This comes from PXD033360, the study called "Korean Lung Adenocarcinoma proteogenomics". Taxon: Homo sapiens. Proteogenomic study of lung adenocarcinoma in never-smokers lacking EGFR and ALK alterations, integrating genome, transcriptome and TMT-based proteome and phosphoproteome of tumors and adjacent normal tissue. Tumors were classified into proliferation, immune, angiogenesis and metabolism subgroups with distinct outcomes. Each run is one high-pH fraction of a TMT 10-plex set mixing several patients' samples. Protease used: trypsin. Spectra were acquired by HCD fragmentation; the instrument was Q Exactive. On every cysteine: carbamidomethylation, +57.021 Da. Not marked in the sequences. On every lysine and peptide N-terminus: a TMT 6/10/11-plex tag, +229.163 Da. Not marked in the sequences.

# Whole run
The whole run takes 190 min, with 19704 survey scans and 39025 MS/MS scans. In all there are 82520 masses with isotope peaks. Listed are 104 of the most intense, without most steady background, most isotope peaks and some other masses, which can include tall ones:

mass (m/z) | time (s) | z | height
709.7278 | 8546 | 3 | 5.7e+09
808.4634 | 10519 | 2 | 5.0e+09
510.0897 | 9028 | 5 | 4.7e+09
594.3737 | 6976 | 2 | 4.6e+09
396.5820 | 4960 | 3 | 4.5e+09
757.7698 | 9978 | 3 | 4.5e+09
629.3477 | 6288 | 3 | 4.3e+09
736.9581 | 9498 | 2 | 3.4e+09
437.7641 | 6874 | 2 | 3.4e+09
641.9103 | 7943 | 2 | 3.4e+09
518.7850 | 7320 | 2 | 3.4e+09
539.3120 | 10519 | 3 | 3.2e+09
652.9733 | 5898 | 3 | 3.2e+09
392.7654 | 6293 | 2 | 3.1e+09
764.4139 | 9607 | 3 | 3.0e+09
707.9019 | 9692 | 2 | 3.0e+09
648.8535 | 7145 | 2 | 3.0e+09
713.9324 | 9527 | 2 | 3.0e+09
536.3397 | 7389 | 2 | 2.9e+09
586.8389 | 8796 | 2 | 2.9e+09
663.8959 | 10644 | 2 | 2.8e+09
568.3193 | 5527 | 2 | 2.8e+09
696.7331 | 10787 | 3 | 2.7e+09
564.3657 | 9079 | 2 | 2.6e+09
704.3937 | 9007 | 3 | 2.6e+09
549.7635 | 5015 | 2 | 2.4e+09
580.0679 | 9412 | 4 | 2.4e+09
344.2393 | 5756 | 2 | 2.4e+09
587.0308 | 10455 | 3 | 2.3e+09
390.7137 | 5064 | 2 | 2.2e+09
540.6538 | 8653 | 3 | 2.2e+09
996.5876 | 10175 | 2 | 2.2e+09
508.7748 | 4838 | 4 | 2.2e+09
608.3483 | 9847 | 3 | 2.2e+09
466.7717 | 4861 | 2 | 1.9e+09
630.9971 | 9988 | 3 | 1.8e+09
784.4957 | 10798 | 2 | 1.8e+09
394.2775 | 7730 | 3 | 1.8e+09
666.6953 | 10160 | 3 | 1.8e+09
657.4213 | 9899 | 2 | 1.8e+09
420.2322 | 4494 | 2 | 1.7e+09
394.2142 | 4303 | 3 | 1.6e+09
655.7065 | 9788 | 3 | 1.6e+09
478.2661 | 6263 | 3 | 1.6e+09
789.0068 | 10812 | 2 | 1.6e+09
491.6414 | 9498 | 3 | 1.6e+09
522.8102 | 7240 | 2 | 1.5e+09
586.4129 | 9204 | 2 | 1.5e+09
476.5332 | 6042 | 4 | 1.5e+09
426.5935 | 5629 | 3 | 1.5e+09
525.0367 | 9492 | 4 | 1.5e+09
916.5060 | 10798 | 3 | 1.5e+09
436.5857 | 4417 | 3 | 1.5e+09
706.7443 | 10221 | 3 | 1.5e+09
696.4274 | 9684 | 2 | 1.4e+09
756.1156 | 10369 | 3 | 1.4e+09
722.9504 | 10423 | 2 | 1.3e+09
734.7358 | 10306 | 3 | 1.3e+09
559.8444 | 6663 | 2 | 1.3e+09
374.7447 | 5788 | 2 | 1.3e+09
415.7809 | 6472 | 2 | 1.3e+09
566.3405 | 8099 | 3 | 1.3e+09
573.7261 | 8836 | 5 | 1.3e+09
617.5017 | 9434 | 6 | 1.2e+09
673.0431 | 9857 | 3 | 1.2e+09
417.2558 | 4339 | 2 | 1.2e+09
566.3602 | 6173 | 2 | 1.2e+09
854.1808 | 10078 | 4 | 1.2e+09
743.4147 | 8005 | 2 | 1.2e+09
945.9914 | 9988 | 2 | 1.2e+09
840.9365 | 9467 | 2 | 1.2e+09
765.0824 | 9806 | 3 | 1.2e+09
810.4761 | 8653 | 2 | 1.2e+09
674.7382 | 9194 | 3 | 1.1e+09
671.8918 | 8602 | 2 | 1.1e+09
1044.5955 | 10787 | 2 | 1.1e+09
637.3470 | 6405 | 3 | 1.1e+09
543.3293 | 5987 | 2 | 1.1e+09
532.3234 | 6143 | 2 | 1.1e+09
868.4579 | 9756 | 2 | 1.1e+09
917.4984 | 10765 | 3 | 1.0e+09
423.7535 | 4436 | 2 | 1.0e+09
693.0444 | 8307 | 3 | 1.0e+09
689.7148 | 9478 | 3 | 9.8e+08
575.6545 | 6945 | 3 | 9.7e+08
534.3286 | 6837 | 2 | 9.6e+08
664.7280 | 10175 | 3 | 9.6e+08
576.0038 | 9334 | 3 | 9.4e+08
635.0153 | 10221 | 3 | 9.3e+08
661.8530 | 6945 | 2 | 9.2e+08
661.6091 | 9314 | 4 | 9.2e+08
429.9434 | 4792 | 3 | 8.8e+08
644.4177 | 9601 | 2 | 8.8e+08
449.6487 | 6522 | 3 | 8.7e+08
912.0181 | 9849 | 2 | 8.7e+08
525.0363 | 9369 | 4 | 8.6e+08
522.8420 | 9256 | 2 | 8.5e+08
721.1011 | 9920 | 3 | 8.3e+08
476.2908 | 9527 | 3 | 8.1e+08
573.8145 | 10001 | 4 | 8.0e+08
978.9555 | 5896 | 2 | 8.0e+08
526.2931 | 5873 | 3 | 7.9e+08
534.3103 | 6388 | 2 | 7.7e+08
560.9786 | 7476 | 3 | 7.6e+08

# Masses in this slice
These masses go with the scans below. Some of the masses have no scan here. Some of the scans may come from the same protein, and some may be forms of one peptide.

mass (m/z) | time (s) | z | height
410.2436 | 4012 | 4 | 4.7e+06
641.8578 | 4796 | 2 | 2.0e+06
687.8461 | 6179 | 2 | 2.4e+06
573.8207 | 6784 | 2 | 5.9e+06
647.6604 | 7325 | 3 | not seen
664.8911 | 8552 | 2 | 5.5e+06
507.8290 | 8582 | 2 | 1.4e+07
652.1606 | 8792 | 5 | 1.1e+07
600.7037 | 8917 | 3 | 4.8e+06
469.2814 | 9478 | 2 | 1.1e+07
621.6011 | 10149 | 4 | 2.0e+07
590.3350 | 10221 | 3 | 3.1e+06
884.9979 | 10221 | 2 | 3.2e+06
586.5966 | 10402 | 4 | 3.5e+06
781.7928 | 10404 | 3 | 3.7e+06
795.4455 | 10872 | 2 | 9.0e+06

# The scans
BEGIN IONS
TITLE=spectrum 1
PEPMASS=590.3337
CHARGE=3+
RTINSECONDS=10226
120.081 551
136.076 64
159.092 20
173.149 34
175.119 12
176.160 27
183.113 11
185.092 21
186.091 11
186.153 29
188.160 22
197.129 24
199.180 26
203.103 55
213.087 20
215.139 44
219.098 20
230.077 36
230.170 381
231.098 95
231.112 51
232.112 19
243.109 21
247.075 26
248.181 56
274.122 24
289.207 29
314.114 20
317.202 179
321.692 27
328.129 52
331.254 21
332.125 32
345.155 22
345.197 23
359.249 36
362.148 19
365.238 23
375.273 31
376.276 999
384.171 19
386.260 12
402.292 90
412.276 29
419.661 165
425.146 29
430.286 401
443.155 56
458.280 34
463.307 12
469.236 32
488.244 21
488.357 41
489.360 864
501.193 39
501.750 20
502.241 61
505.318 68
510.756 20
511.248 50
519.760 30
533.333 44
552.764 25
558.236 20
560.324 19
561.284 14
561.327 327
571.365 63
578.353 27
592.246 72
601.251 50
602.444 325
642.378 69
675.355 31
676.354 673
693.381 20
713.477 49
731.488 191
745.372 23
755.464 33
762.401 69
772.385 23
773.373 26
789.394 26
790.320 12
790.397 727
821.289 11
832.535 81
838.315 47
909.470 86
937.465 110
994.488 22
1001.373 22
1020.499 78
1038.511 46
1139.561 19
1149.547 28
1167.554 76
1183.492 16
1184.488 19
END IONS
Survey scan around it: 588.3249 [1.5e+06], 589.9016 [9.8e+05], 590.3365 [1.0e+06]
Putative IDs:
1) SIMDNFTEIIK (high, 99%)
Peaks accounted for:
mz,ion
120.081,immonium F
203.103,int TE-CO
213.087,int TE-H2O
230.077,int DN
230.170,cleaved tag
231.098,int TE
247.075,int MD
289.207,a(1)
317.202,b(1)
359.249,y(1)-NH3
376.276,y(1)
402.292,a(2)
412.276,b(2)-H2O
430.286,b(2)
489.360,y(2)
533.333,a(3)
561.327,b(3)
602.444,y(3)
676.354,b(4)
713.477,y(4)-H2O
731.488,y(4)
762.401,a(5)
772.385,b(5)-H2O
773.373,b(5)-NH3
790.397,b(5)
832.535,y(5)
909.470,a(6)
937.465,b(6)
1020.499,b(7)-H2O
1038.511,b(7)
1139.561,a(8)
1149.547,b(8)-H2O
1167.554,b(8)

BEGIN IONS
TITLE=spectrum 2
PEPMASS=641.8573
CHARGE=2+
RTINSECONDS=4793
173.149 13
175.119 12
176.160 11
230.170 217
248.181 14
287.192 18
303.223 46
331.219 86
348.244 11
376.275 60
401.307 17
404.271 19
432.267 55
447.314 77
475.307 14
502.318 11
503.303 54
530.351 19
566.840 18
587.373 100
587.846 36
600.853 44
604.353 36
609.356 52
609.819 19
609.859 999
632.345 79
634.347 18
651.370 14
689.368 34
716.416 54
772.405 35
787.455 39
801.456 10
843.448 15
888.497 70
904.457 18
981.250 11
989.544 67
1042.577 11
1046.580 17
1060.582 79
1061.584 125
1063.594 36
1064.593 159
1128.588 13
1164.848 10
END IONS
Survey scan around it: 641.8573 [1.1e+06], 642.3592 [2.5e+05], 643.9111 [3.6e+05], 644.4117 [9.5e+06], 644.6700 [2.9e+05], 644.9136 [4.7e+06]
Putative IDs:
1) TTAEGM(+15.99)AK (high, 99%)
Peaks accounted for:
mz,ion
230.170,cleaved tag
303.223,a(1)
331.219,b(1)
376.275,y(1)
404.271,a(2)
432.267,b(2)
447.314,y(2)
475.307,a(3)
503.303,b(3)
530.351,y(3)-CH4SO
587.373,y(4)-CH4SO
604.353,a(4)
609.859,prec-CH4SO++
632.345,b(4)
634.347,y(4)-NH3
651.370,y(4)
689.368,b(5)
716.416,y(5)-CH4SO
772.405,b(6)-CH4SO
787.455,y(6)-CH4SO
843.448,b(7)-CH4SO
888.497,y(7)-CH4SO

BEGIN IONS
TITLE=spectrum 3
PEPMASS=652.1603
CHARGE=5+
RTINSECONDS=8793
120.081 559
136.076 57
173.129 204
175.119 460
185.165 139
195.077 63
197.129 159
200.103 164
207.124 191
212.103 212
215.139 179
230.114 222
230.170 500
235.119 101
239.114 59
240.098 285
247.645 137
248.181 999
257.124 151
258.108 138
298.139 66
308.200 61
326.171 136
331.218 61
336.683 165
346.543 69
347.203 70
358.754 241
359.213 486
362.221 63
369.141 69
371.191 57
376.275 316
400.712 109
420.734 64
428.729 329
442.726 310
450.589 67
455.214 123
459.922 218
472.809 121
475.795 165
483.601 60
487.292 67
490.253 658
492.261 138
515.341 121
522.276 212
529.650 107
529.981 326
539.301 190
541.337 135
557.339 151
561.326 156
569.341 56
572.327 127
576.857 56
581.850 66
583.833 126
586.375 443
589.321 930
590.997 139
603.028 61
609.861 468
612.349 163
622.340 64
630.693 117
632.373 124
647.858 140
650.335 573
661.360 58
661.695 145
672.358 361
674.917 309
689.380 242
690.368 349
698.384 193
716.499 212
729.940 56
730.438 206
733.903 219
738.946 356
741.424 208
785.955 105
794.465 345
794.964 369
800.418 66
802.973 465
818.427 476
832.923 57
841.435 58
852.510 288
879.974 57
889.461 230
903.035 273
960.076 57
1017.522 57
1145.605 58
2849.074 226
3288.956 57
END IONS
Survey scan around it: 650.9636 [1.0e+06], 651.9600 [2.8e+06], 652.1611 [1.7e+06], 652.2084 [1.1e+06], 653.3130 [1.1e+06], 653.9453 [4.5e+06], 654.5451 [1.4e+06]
Putative IDs:
1) EMVTQAQQEITVQQLM(+15.99)AHLDAIRK as its M+1 isotope (high, 98%)
Peaks accounted for:
mz,ion
230.170,cleaved tag
331.218,a(1)
358.754,y(4)++
359.213,b(1)
371.191,int QEI
376.275,y(1)
472.809,y(6)++
490.253,b(2)
541.337,y(7)++
561.326,a(3)
576.857,y(8)++
589.321,b(3)
672.358,b(4)-H2O
690.368,b(4)
716.499,y(4)
800.418,b(5)-H2O
818.427,b(5)
889.461,b(6)
1017.522,b(7)

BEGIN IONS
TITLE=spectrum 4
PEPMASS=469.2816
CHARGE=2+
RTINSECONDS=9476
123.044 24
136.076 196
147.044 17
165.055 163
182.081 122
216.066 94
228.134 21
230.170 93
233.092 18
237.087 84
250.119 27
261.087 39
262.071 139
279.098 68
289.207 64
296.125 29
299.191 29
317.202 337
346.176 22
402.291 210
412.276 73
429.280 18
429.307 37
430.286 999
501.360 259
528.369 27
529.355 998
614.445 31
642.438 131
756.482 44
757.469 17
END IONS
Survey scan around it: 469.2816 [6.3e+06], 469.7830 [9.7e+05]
Putative IDs: no reliable match

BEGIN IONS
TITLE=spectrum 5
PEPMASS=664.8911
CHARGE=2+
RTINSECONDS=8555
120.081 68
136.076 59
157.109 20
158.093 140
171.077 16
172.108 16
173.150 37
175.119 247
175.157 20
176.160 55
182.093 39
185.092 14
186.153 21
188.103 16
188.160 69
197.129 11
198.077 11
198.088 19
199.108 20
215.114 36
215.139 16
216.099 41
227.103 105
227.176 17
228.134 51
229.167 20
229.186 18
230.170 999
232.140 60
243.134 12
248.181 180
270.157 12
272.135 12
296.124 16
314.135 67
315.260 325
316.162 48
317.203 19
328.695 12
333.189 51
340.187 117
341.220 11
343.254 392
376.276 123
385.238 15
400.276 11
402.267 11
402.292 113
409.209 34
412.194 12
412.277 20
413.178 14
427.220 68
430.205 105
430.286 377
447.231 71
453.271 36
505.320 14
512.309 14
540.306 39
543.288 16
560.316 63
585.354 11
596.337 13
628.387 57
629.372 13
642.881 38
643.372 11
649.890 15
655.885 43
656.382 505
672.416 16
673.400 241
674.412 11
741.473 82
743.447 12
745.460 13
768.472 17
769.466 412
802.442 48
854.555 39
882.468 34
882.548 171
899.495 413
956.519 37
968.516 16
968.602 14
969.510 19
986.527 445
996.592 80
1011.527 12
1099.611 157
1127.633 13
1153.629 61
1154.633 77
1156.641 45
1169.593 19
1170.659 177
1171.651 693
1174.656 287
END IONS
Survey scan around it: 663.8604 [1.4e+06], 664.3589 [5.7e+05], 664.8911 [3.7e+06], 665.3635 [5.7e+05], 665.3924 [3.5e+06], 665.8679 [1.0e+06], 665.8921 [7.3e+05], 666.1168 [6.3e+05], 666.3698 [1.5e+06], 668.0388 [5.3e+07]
Putative IDs:
1) LSPELLNTGR (high, 99%)
Peaks accounted for:
mz,ion
157.109,y(1)-H2O
158.093,y(1)-NH3
175.119,y(1)
185.092,int SP
188.103,int NT-CO
198.088,int NT-H2O
199.108,int PE-CO
215.114,y(2)-NH3
215.139,int EL-CO
216.099,int NT
227.103,int PE
227.176,int LL
228.134,int LN
230.170,cleaved tag
232.140,y(2)
243.134,int EL
296.124,int SPE-H2O
314.135,int SPE
315.260,a(1)
316.162,y(3)-NH3
333.189,y(3)
340.187,int PEL
341.220,int LLN
343.254,b(1)
402.292,a(2)
412.277,b(2)-H2O
427.220,int SPEL
430.205,y(4)-NH3
430.286,b(2)
447.231,y(4)
453.271,int PELL
543.288,y(5)-NH3
560.316,y(5)
628.387,a(4)
655.885,prec-H2O++
656.382,b(4)
673.400,y(6)
741.473,a(5)
769.466,b(5)
802.442,y(7)
854.555,a(6)
882.468,y(8)-NH3
882.548,b(6)
899.495,y(8)
968.516,y(9)-H2O
968.602,a(7)
969.510,y(9)-NH3
986.527,y(9)
996.592,b(7)

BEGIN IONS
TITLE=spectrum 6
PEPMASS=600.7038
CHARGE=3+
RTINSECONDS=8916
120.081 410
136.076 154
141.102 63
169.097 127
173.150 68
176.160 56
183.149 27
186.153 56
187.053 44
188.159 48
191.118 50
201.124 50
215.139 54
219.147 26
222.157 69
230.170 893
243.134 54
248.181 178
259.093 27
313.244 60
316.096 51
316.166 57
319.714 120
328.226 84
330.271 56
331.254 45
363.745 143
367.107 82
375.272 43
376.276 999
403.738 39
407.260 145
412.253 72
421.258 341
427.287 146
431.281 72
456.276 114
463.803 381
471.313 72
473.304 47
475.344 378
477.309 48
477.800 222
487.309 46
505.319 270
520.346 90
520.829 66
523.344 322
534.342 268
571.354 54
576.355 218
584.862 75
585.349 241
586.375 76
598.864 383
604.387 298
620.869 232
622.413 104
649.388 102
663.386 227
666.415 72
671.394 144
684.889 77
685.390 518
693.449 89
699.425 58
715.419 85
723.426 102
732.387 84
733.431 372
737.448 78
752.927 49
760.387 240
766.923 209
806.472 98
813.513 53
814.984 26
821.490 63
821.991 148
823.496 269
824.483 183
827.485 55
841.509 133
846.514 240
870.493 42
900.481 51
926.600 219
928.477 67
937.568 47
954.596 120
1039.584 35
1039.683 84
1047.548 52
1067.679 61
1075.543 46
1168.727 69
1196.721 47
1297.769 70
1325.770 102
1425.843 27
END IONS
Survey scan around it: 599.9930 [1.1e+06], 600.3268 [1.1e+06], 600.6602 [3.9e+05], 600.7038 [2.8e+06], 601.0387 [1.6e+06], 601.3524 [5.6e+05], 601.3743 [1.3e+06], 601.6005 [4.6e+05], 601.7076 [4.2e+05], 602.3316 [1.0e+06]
Putative IDs:
1) SRPIASILEEVK (high, 99%)
Peaks accounted for:
mz,ion
230.170,cleaved tag
376.276,y(1)
412.253,b(6)-H2O++
421.258,b(6)++
456.276,b(2)-NH3
473.304,b(2)
475.344,y(2)
477.800,b(7)++
534.342,b(8)++
586.375,y(3)-H2O
598.864,b(9)++
604.387,y(3)
663.386,b(10)++
666.415,b(4)-NH3
715.419,y(4)-H2O
733.431,y(4)
737.448,b(5)-NH3
813.513,a(6)
823.496,b(6)-H2O
824.483,b(6)-NH3
841.509,b(6)
846.514,y(5)
926.600,a(7)
937.568,b(7)-NH3
954.596,b(7)
1039.683,a(8)
1067.679,b(8)
1168.727,a(9)
1196.721,b(9)
1297.769,a(10)
1325.770,b(10)

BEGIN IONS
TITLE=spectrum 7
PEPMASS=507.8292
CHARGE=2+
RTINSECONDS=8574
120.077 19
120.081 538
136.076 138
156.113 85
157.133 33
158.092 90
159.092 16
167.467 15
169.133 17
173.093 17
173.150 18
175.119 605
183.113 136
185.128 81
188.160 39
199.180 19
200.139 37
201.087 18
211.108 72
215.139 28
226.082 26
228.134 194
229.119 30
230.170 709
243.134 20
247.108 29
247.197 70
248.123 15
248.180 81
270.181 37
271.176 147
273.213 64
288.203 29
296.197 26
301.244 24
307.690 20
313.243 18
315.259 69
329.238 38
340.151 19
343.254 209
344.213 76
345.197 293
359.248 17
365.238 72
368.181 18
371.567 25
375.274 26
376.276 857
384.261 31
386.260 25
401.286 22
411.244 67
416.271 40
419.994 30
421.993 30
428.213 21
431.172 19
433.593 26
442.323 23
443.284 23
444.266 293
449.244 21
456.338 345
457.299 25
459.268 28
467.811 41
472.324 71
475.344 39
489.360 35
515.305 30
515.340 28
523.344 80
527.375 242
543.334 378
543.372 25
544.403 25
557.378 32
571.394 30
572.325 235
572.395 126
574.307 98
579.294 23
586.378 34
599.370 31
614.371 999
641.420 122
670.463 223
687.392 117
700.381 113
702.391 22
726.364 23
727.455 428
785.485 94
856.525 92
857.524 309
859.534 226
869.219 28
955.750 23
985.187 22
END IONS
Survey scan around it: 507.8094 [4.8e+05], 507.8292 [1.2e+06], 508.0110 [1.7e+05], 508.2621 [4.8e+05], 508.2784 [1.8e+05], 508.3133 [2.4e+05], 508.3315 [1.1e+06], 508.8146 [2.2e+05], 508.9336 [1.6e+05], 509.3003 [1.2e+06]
Putative IDs:
1) DVVALIR (fairly high, 90%)
2) DVVALLR (very low, 5%)
These differ only by I and L, which have the same mass.
Peaks accounted for (first sequence):
mz,ion
158.092,y(1)-NH3
175.119,y(1)
230.170,cleaved tag
270.181,int VVA
271.176,y(2)-NH3
288.203,y(2)
345.197,b(1)
384.261,y(3)-NH3
401.286,y(3)
416.271,a(2)
444.266,b(2)
472.324,y(4)
515.340,a(3)
543.334,b(3)
571.394,y(5)
586.378,a(4)
614.371,b(4)
670.463,y(6)
727.455,b(5)

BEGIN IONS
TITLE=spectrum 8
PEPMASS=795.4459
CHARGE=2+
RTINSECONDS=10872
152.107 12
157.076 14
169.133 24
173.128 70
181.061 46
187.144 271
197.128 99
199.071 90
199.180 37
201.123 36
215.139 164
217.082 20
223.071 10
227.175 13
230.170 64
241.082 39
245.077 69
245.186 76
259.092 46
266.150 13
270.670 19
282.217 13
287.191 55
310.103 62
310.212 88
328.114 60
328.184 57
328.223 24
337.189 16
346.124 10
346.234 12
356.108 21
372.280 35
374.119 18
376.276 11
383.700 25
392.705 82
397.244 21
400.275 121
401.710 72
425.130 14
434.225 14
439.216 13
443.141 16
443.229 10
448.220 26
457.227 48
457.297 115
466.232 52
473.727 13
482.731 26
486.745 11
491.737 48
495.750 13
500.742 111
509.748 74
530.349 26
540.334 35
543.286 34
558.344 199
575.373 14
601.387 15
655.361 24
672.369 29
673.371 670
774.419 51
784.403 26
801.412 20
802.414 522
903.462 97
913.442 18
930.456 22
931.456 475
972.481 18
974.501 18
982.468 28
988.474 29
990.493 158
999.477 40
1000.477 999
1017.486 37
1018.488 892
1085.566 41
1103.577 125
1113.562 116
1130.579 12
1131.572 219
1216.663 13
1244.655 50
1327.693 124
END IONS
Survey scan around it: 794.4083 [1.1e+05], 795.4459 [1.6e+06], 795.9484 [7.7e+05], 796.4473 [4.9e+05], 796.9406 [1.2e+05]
Putative IDs:
1) GLGTDEESILTLL (high, 99%)
Peaks accounted for:
mz,ion
173.128,int SI-CO
187.144,int LT-CO
197.128,int LT-H2O
199.071,int TD-H2O
201.123,int SI
215.139,int LT
217.082,int TD
227.175,y(2)-H2O
230.170,cleaved tag
241.082,int EE-H2O
245.077,int DE
245.186,y(2)
259.092,int EE
287.191,b(1)
328.114,int TDE-H2O
328.223,y(3)-H2O
346.124,int TDE
346.234,y(3)
356.108,int DEE-H2O
372.280,a(2)
374.119,int DEE
400.275,b(2)
457.297,b(3)
530.349,a(4)
540.334,b(4)-H2O
558.344,b(4)
655.361,b(5)-H2O
673.371,b(5)
774.419,a(6)
784.403,b(6)-H2O
802.414,b(6)
903.462,a(7)
913.442,b(7)-H2O
931.456,b(7)
990.493,a(8)
1000.477,b(8)-H2O
1018.488,b(8)
1103.577,a(9)
1113.562,b(9)-H2O
1131.572,b(9)
1216.663,a(10)
1244.655,b(10)
1327.693,b(11)-H2O

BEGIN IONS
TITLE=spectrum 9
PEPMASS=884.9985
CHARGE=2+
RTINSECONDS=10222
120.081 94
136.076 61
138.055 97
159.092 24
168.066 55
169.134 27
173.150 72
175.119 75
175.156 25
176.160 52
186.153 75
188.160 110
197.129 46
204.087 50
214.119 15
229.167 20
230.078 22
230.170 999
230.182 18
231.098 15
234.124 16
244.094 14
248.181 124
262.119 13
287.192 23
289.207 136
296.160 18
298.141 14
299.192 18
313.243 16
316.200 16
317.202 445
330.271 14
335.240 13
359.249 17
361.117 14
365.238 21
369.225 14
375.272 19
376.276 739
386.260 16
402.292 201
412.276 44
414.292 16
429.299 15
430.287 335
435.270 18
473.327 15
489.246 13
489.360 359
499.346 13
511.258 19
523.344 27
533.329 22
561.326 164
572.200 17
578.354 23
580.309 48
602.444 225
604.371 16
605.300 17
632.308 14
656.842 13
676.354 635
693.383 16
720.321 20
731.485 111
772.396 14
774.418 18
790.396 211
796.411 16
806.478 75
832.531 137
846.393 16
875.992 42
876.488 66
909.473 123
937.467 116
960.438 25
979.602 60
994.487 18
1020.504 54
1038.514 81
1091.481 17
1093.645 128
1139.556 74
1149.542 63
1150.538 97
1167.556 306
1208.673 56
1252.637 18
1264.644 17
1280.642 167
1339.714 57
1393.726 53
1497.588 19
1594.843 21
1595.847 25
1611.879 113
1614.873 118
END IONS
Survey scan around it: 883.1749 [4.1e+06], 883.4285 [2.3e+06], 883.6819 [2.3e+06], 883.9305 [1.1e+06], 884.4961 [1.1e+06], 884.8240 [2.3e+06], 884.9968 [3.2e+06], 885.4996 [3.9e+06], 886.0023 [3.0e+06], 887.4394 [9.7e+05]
Same neutral mass as scan 1, in a different charge state and at about the same time. The peaks in common include that scan's b(6), b(7), b(8), y(1), y(2), y(3), y(4) and y(5).
Putative IDs:
1) SIMDNFTEIIK (high, 99%)
Peaks accounted for:
mz,ion
120.081,immonium F
230.078,int DN
230.170,cleaved tag
231.098,int TE
234.124,int NF-CO
262.119,int NF
289.207,a(1)
317.202,b(1)
359.249,y(1)-NH3
361.117,int MDN
376.276,y(1)
402.292,a(2)
412.276,b(2)-H2O
430.287,b(2)
489.360,y(2)
533.329,a(3)
561.326,b(3)
602.444,y(3)
676.354,b(4)
731.485,y(4)
790.396,b(5)
832.531,y(5)
875.992,prec-H2O++
876.488,prec-NH3++
909.473,a(6)
937.467,b(6)
979.602,y(6)
1020.504,b(7)-H2O
1038.514,b(7)
1093.645,y(7)
1139.556,a(8)
1149.542,b(8)-H2O
1150.538,b(8)-NH3
1167.556,b(8)
1208.673,y(8)
1252.637,a(9)
1280.642,b(9)
1339.714,y(9)
1393.726,b(10)

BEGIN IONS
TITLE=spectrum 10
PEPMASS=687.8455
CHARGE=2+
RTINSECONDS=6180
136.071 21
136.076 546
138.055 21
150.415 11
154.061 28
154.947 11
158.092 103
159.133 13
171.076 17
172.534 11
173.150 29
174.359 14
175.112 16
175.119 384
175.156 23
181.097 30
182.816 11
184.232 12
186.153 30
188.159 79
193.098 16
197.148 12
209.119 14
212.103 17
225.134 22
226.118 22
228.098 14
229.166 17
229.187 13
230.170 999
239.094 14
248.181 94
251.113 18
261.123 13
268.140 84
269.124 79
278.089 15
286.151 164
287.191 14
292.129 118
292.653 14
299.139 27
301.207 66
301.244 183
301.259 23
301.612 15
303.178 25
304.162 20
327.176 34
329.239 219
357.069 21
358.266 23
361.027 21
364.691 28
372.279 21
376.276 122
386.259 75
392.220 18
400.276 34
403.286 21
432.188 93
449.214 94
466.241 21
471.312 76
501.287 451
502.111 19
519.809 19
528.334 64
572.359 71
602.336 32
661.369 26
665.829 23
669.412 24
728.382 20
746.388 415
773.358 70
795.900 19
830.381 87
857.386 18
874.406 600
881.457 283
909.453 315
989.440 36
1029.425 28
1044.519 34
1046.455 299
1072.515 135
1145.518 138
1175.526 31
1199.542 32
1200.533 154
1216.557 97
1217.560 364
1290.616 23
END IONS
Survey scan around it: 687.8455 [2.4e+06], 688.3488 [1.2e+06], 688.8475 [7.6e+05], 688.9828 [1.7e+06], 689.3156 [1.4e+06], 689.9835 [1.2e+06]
Putative IDs:
1) VGDTSGYYQR (high, 99%)
Peaks accounted for:
mz,ion
136.076,immonium Y
158.092,y(1)-NH3
175.119,y(1)
230.170,cleaved tag
286.151,y(2)-NH3
292.129,int YQ
301.244,a(1)
303.178,y(2)
329.239,b(1)
358.266,a(2)
386.259,b(2)
449.214,y(3)-NH3
466.241,y(3)
501.287,b(3)
602.336,b(4)
728.382,b(6)-H2O
746.388,b(6)
773.358,y(6)
857.386,y(7)-NH3
874.406,y(7)
881.457,a(7)
909.453,b(7)
989.440,y(8)
1029.425,y(9)-NH3
1044.519,a(8)
1046.455,y(9)
1072.515,b(8)

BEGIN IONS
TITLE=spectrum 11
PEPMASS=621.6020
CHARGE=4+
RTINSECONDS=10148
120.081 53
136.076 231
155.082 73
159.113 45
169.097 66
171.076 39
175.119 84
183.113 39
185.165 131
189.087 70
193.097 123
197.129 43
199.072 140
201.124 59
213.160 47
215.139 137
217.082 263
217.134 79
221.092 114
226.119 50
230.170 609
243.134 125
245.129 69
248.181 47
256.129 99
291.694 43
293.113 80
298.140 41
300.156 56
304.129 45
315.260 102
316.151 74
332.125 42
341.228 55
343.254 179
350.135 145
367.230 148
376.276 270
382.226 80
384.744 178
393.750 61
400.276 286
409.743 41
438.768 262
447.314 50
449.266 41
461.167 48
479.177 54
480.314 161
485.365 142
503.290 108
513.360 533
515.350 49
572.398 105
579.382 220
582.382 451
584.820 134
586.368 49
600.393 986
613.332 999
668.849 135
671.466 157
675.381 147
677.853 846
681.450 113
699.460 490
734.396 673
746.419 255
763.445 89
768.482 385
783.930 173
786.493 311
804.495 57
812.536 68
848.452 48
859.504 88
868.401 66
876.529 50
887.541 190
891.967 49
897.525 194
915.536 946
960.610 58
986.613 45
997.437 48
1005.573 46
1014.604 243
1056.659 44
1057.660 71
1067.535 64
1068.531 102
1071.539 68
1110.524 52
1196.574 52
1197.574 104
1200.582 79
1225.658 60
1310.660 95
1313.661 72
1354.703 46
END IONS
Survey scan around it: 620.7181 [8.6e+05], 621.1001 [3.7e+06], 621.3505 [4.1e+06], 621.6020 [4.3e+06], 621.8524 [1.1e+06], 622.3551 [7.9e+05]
Putative IDs:
1) IGLSVSEVIEGYEIACRK as its M+2 isotope (high, 99%)
Peaks accounted for:
mz,ion
136.076,immonium Y
183.113,int LS-H2O
185.165,int VI-CO
189.087,int SE-CO
193.097,int GY-CO
199.072,int SE-H2O
201.124,int LS
213.160,int VI
215.139,int IE-CO
217.082,int SE
221.092,int GY
230.170,cleaved tag
243.134,int IE
293.113,int YE
298.140,int VSE-H2O
300.156,int IEG
315.260,a(1)
316.151,int VSE
332.125,int EGY-H2O
343.254,b(1)
350.135,int EGY
376.276,y(1)
382.226,y(4)++
400.276,b(2)
438.768,y(5)++
479.177,int EGYE
485.365,a(3)
503.290,y(6)++
513.360,b(3)
515.350,y(2)-NH3
572.398,a(4)
582.382,b(4)-H2O
584.820,y(7)++
600.393,b(4)
613.332,y(8)++
668.849,y(9)-H2O++
671.466,a(5)
675.381,y(3)-NH3
677.853,y(9)++
681.450,b(5)-H2O
699.460,b(5)
734.396,y(10)++
746.419,y(4)-NH3
763.445,y(4)
768.482,b(6)-H2O
783.930,y(11)++
786.493,b(6)
848.452,y(12)++
859.504,y(5)-NH3
876.529,y(5)
887.541,a(7)
891.967,y(13)++
897.525,b(7)-H2O
915.536,b(7)
986.613,a(8)
1005.573,y(6)
1014.604,b(8)
1225.658,y(8)
1354.703,y(9)

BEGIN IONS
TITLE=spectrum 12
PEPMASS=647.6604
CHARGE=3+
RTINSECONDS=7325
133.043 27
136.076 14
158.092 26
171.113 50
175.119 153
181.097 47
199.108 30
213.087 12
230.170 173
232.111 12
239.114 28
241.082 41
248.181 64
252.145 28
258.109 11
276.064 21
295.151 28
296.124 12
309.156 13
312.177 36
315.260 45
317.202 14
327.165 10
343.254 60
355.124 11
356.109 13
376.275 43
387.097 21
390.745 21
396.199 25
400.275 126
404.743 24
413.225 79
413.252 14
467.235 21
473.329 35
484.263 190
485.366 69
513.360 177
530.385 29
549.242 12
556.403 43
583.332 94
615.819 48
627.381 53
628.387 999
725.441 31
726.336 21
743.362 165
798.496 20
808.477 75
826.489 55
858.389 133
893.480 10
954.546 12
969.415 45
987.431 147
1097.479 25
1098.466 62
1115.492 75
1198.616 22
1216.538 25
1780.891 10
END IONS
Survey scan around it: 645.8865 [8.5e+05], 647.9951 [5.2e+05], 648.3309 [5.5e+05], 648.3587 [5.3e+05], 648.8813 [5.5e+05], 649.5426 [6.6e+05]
Putative IDs:
1) LGLDPTQEDCVATHR (high, 99%)
Peaks accounted for:
mz,ion
133.043,immonium C(cam)
158.092,y(1)-NH3
171.113,int GL
175.119,y(1)
181.097,int PT-H2O
199.108,int PT
213.087,int DP
230.170,cleaved tag
239.114,int TH
258.109,int QE
276.064,int DC
295.151,y(2)-NH3
309.156,int PTQ-H2O
312.177,y(2)
315.260,a(1)
327.165,int PTQ
343.254,b(1)
396.199,y(3)-NH3
400.275,b(2)
413.225,y(3)
467.235,y(4)-NH3
484.263,y(4)
485.366,a(3)
513.360,b(3)
549.242,y(9)-H2O++
583.332,y(5)
628.387,b(4)
725.441,b(5)
726.336,y(6)-NH3
743.362,y(6)
798.496,a(6)
808.477,b(6)-H2O
826.489,b(6)
858.389,y(7)
954.546,b(7)
969.415,y(8)-H2O
987.431,y(8)
1097.479,y(9)-H2O
1098.466,y(9)-NH3
1115.492,y(9)
1198.616,b(9)
1216.538,y(10)

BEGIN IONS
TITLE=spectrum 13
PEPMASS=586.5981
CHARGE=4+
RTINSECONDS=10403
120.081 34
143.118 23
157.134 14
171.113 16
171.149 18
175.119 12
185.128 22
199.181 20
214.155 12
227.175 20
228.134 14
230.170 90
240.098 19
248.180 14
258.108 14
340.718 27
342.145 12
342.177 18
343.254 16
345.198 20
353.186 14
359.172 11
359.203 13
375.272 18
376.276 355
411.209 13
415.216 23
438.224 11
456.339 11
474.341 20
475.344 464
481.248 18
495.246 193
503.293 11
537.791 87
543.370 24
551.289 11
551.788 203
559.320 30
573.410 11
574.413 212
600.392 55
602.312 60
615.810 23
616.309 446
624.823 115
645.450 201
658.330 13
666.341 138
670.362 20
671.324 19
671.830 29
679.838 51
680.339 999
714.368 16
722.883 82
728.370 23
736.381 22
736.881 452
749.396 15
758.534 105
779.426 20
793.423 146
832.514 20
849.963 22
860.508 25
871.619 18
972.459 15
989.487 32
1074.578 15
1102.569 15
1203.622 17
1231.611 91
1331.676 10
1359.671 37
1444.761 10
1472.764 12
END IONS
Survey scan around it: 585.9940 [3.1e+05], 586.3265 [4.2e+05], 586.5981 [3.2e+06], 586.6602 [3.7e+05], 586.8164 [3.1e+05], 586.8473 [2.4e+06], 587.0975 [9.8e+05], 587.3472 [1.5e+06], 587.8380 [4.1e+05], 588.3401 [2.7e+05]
Putative IDs:
1) DRETSGNLEQLLLAVVK (high, 99%)
Peaks accounted for:
mz,ion
143.118,int AV-CO
157.134,int LA-CO
171.113,int AV
185.128,int LA
199.181,int LL-CO
227.175,int LL
228.134,int NL
230.170,cleaved tag
240.098,int EQ-H2O
258.108,int EQ
345.198,b(1)
376.276,y(1)
438.224,b(6)++
475.344,y(2)
495.246,b(7)++
551.788,b(8)++
574.413,y(3)
616.309,b(9)++
645.450,y(4)
671.830,b(10)-NH3++
680.339,b(10)++
714.368,b(4)-NH3
728.370,b(11)-NH3++
736.881,b(11)++
758.534,y(5)
793.423,b(12)++
849.963,b(13)++
871.619,y(6)
972.459,b(7)-NH3
989.487,b(7)
1074.578,a(8)
1102.569,b(8)
1203.622,a(9)
1231.611,b(9)
1331.676,a(10)
1359.671,b(10)
1444.761,a(11)
1472.764,b(11)

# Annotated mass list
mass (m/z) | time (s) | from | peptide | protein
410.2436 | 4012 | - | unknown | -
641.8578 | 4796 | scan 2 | TTAEGM(+15.99)AK | H1-10
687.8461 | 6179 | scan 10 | VGDTSGYYQR | ANXA5
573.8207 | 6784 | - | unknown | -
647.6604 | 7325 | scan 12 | LGLDPTQEDCVATHR | HK2
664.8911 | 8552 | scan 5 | LSPELLNTGR | HK2
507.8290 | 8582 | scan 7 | DVVALIR | HK2 (or a close relative)
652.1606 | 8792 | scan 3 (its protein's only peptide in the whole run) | EMVTQAQQEITVQQLM(+15.99)AHLDAIRK as its M+1 isotope | CCDC90B (rests on one peptide)
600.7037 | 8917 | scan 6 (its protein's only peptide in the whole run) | SRPIASILEEVK | CDK5RAP1 (rests on one peptide)
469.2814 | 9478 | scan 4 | unknown | -
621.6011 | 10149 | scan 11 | IGLSVSEVIEGYEIACRK as its M+2 isotope | CCT8
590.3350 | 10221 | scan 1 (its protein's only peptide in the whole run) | SIMDNFTEIIK | MED22 (rests on one peptide)
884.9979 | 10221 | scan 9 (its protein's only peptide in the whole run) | SIMDNFTEIIK | MED22 (rests on one peptide)
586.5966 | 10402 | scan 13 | DRETSGNLEQLLLAVVK | ANXA5
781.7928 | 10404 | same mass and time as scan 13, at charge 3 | DRETSGNLEQLLLAVVK | ANXA5
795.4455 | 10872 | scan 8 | GLGTDEESILTLL | ANXA5

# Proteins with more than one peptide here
- Scans 5, 7 and 12: 3 peptides of Hexokinase-2 (HK2, P52789). These scans cover residues 184-190, 324-333 and 359-373 of its 917 residues. 1 of the peptides could also come from a close relative.
- Scans 8, 10 and 13: 3 peptides of Annexin A5 (ANXA5, P08758). These scans cover residues 30-42, 142-151 and 226-242 of its 320 residues.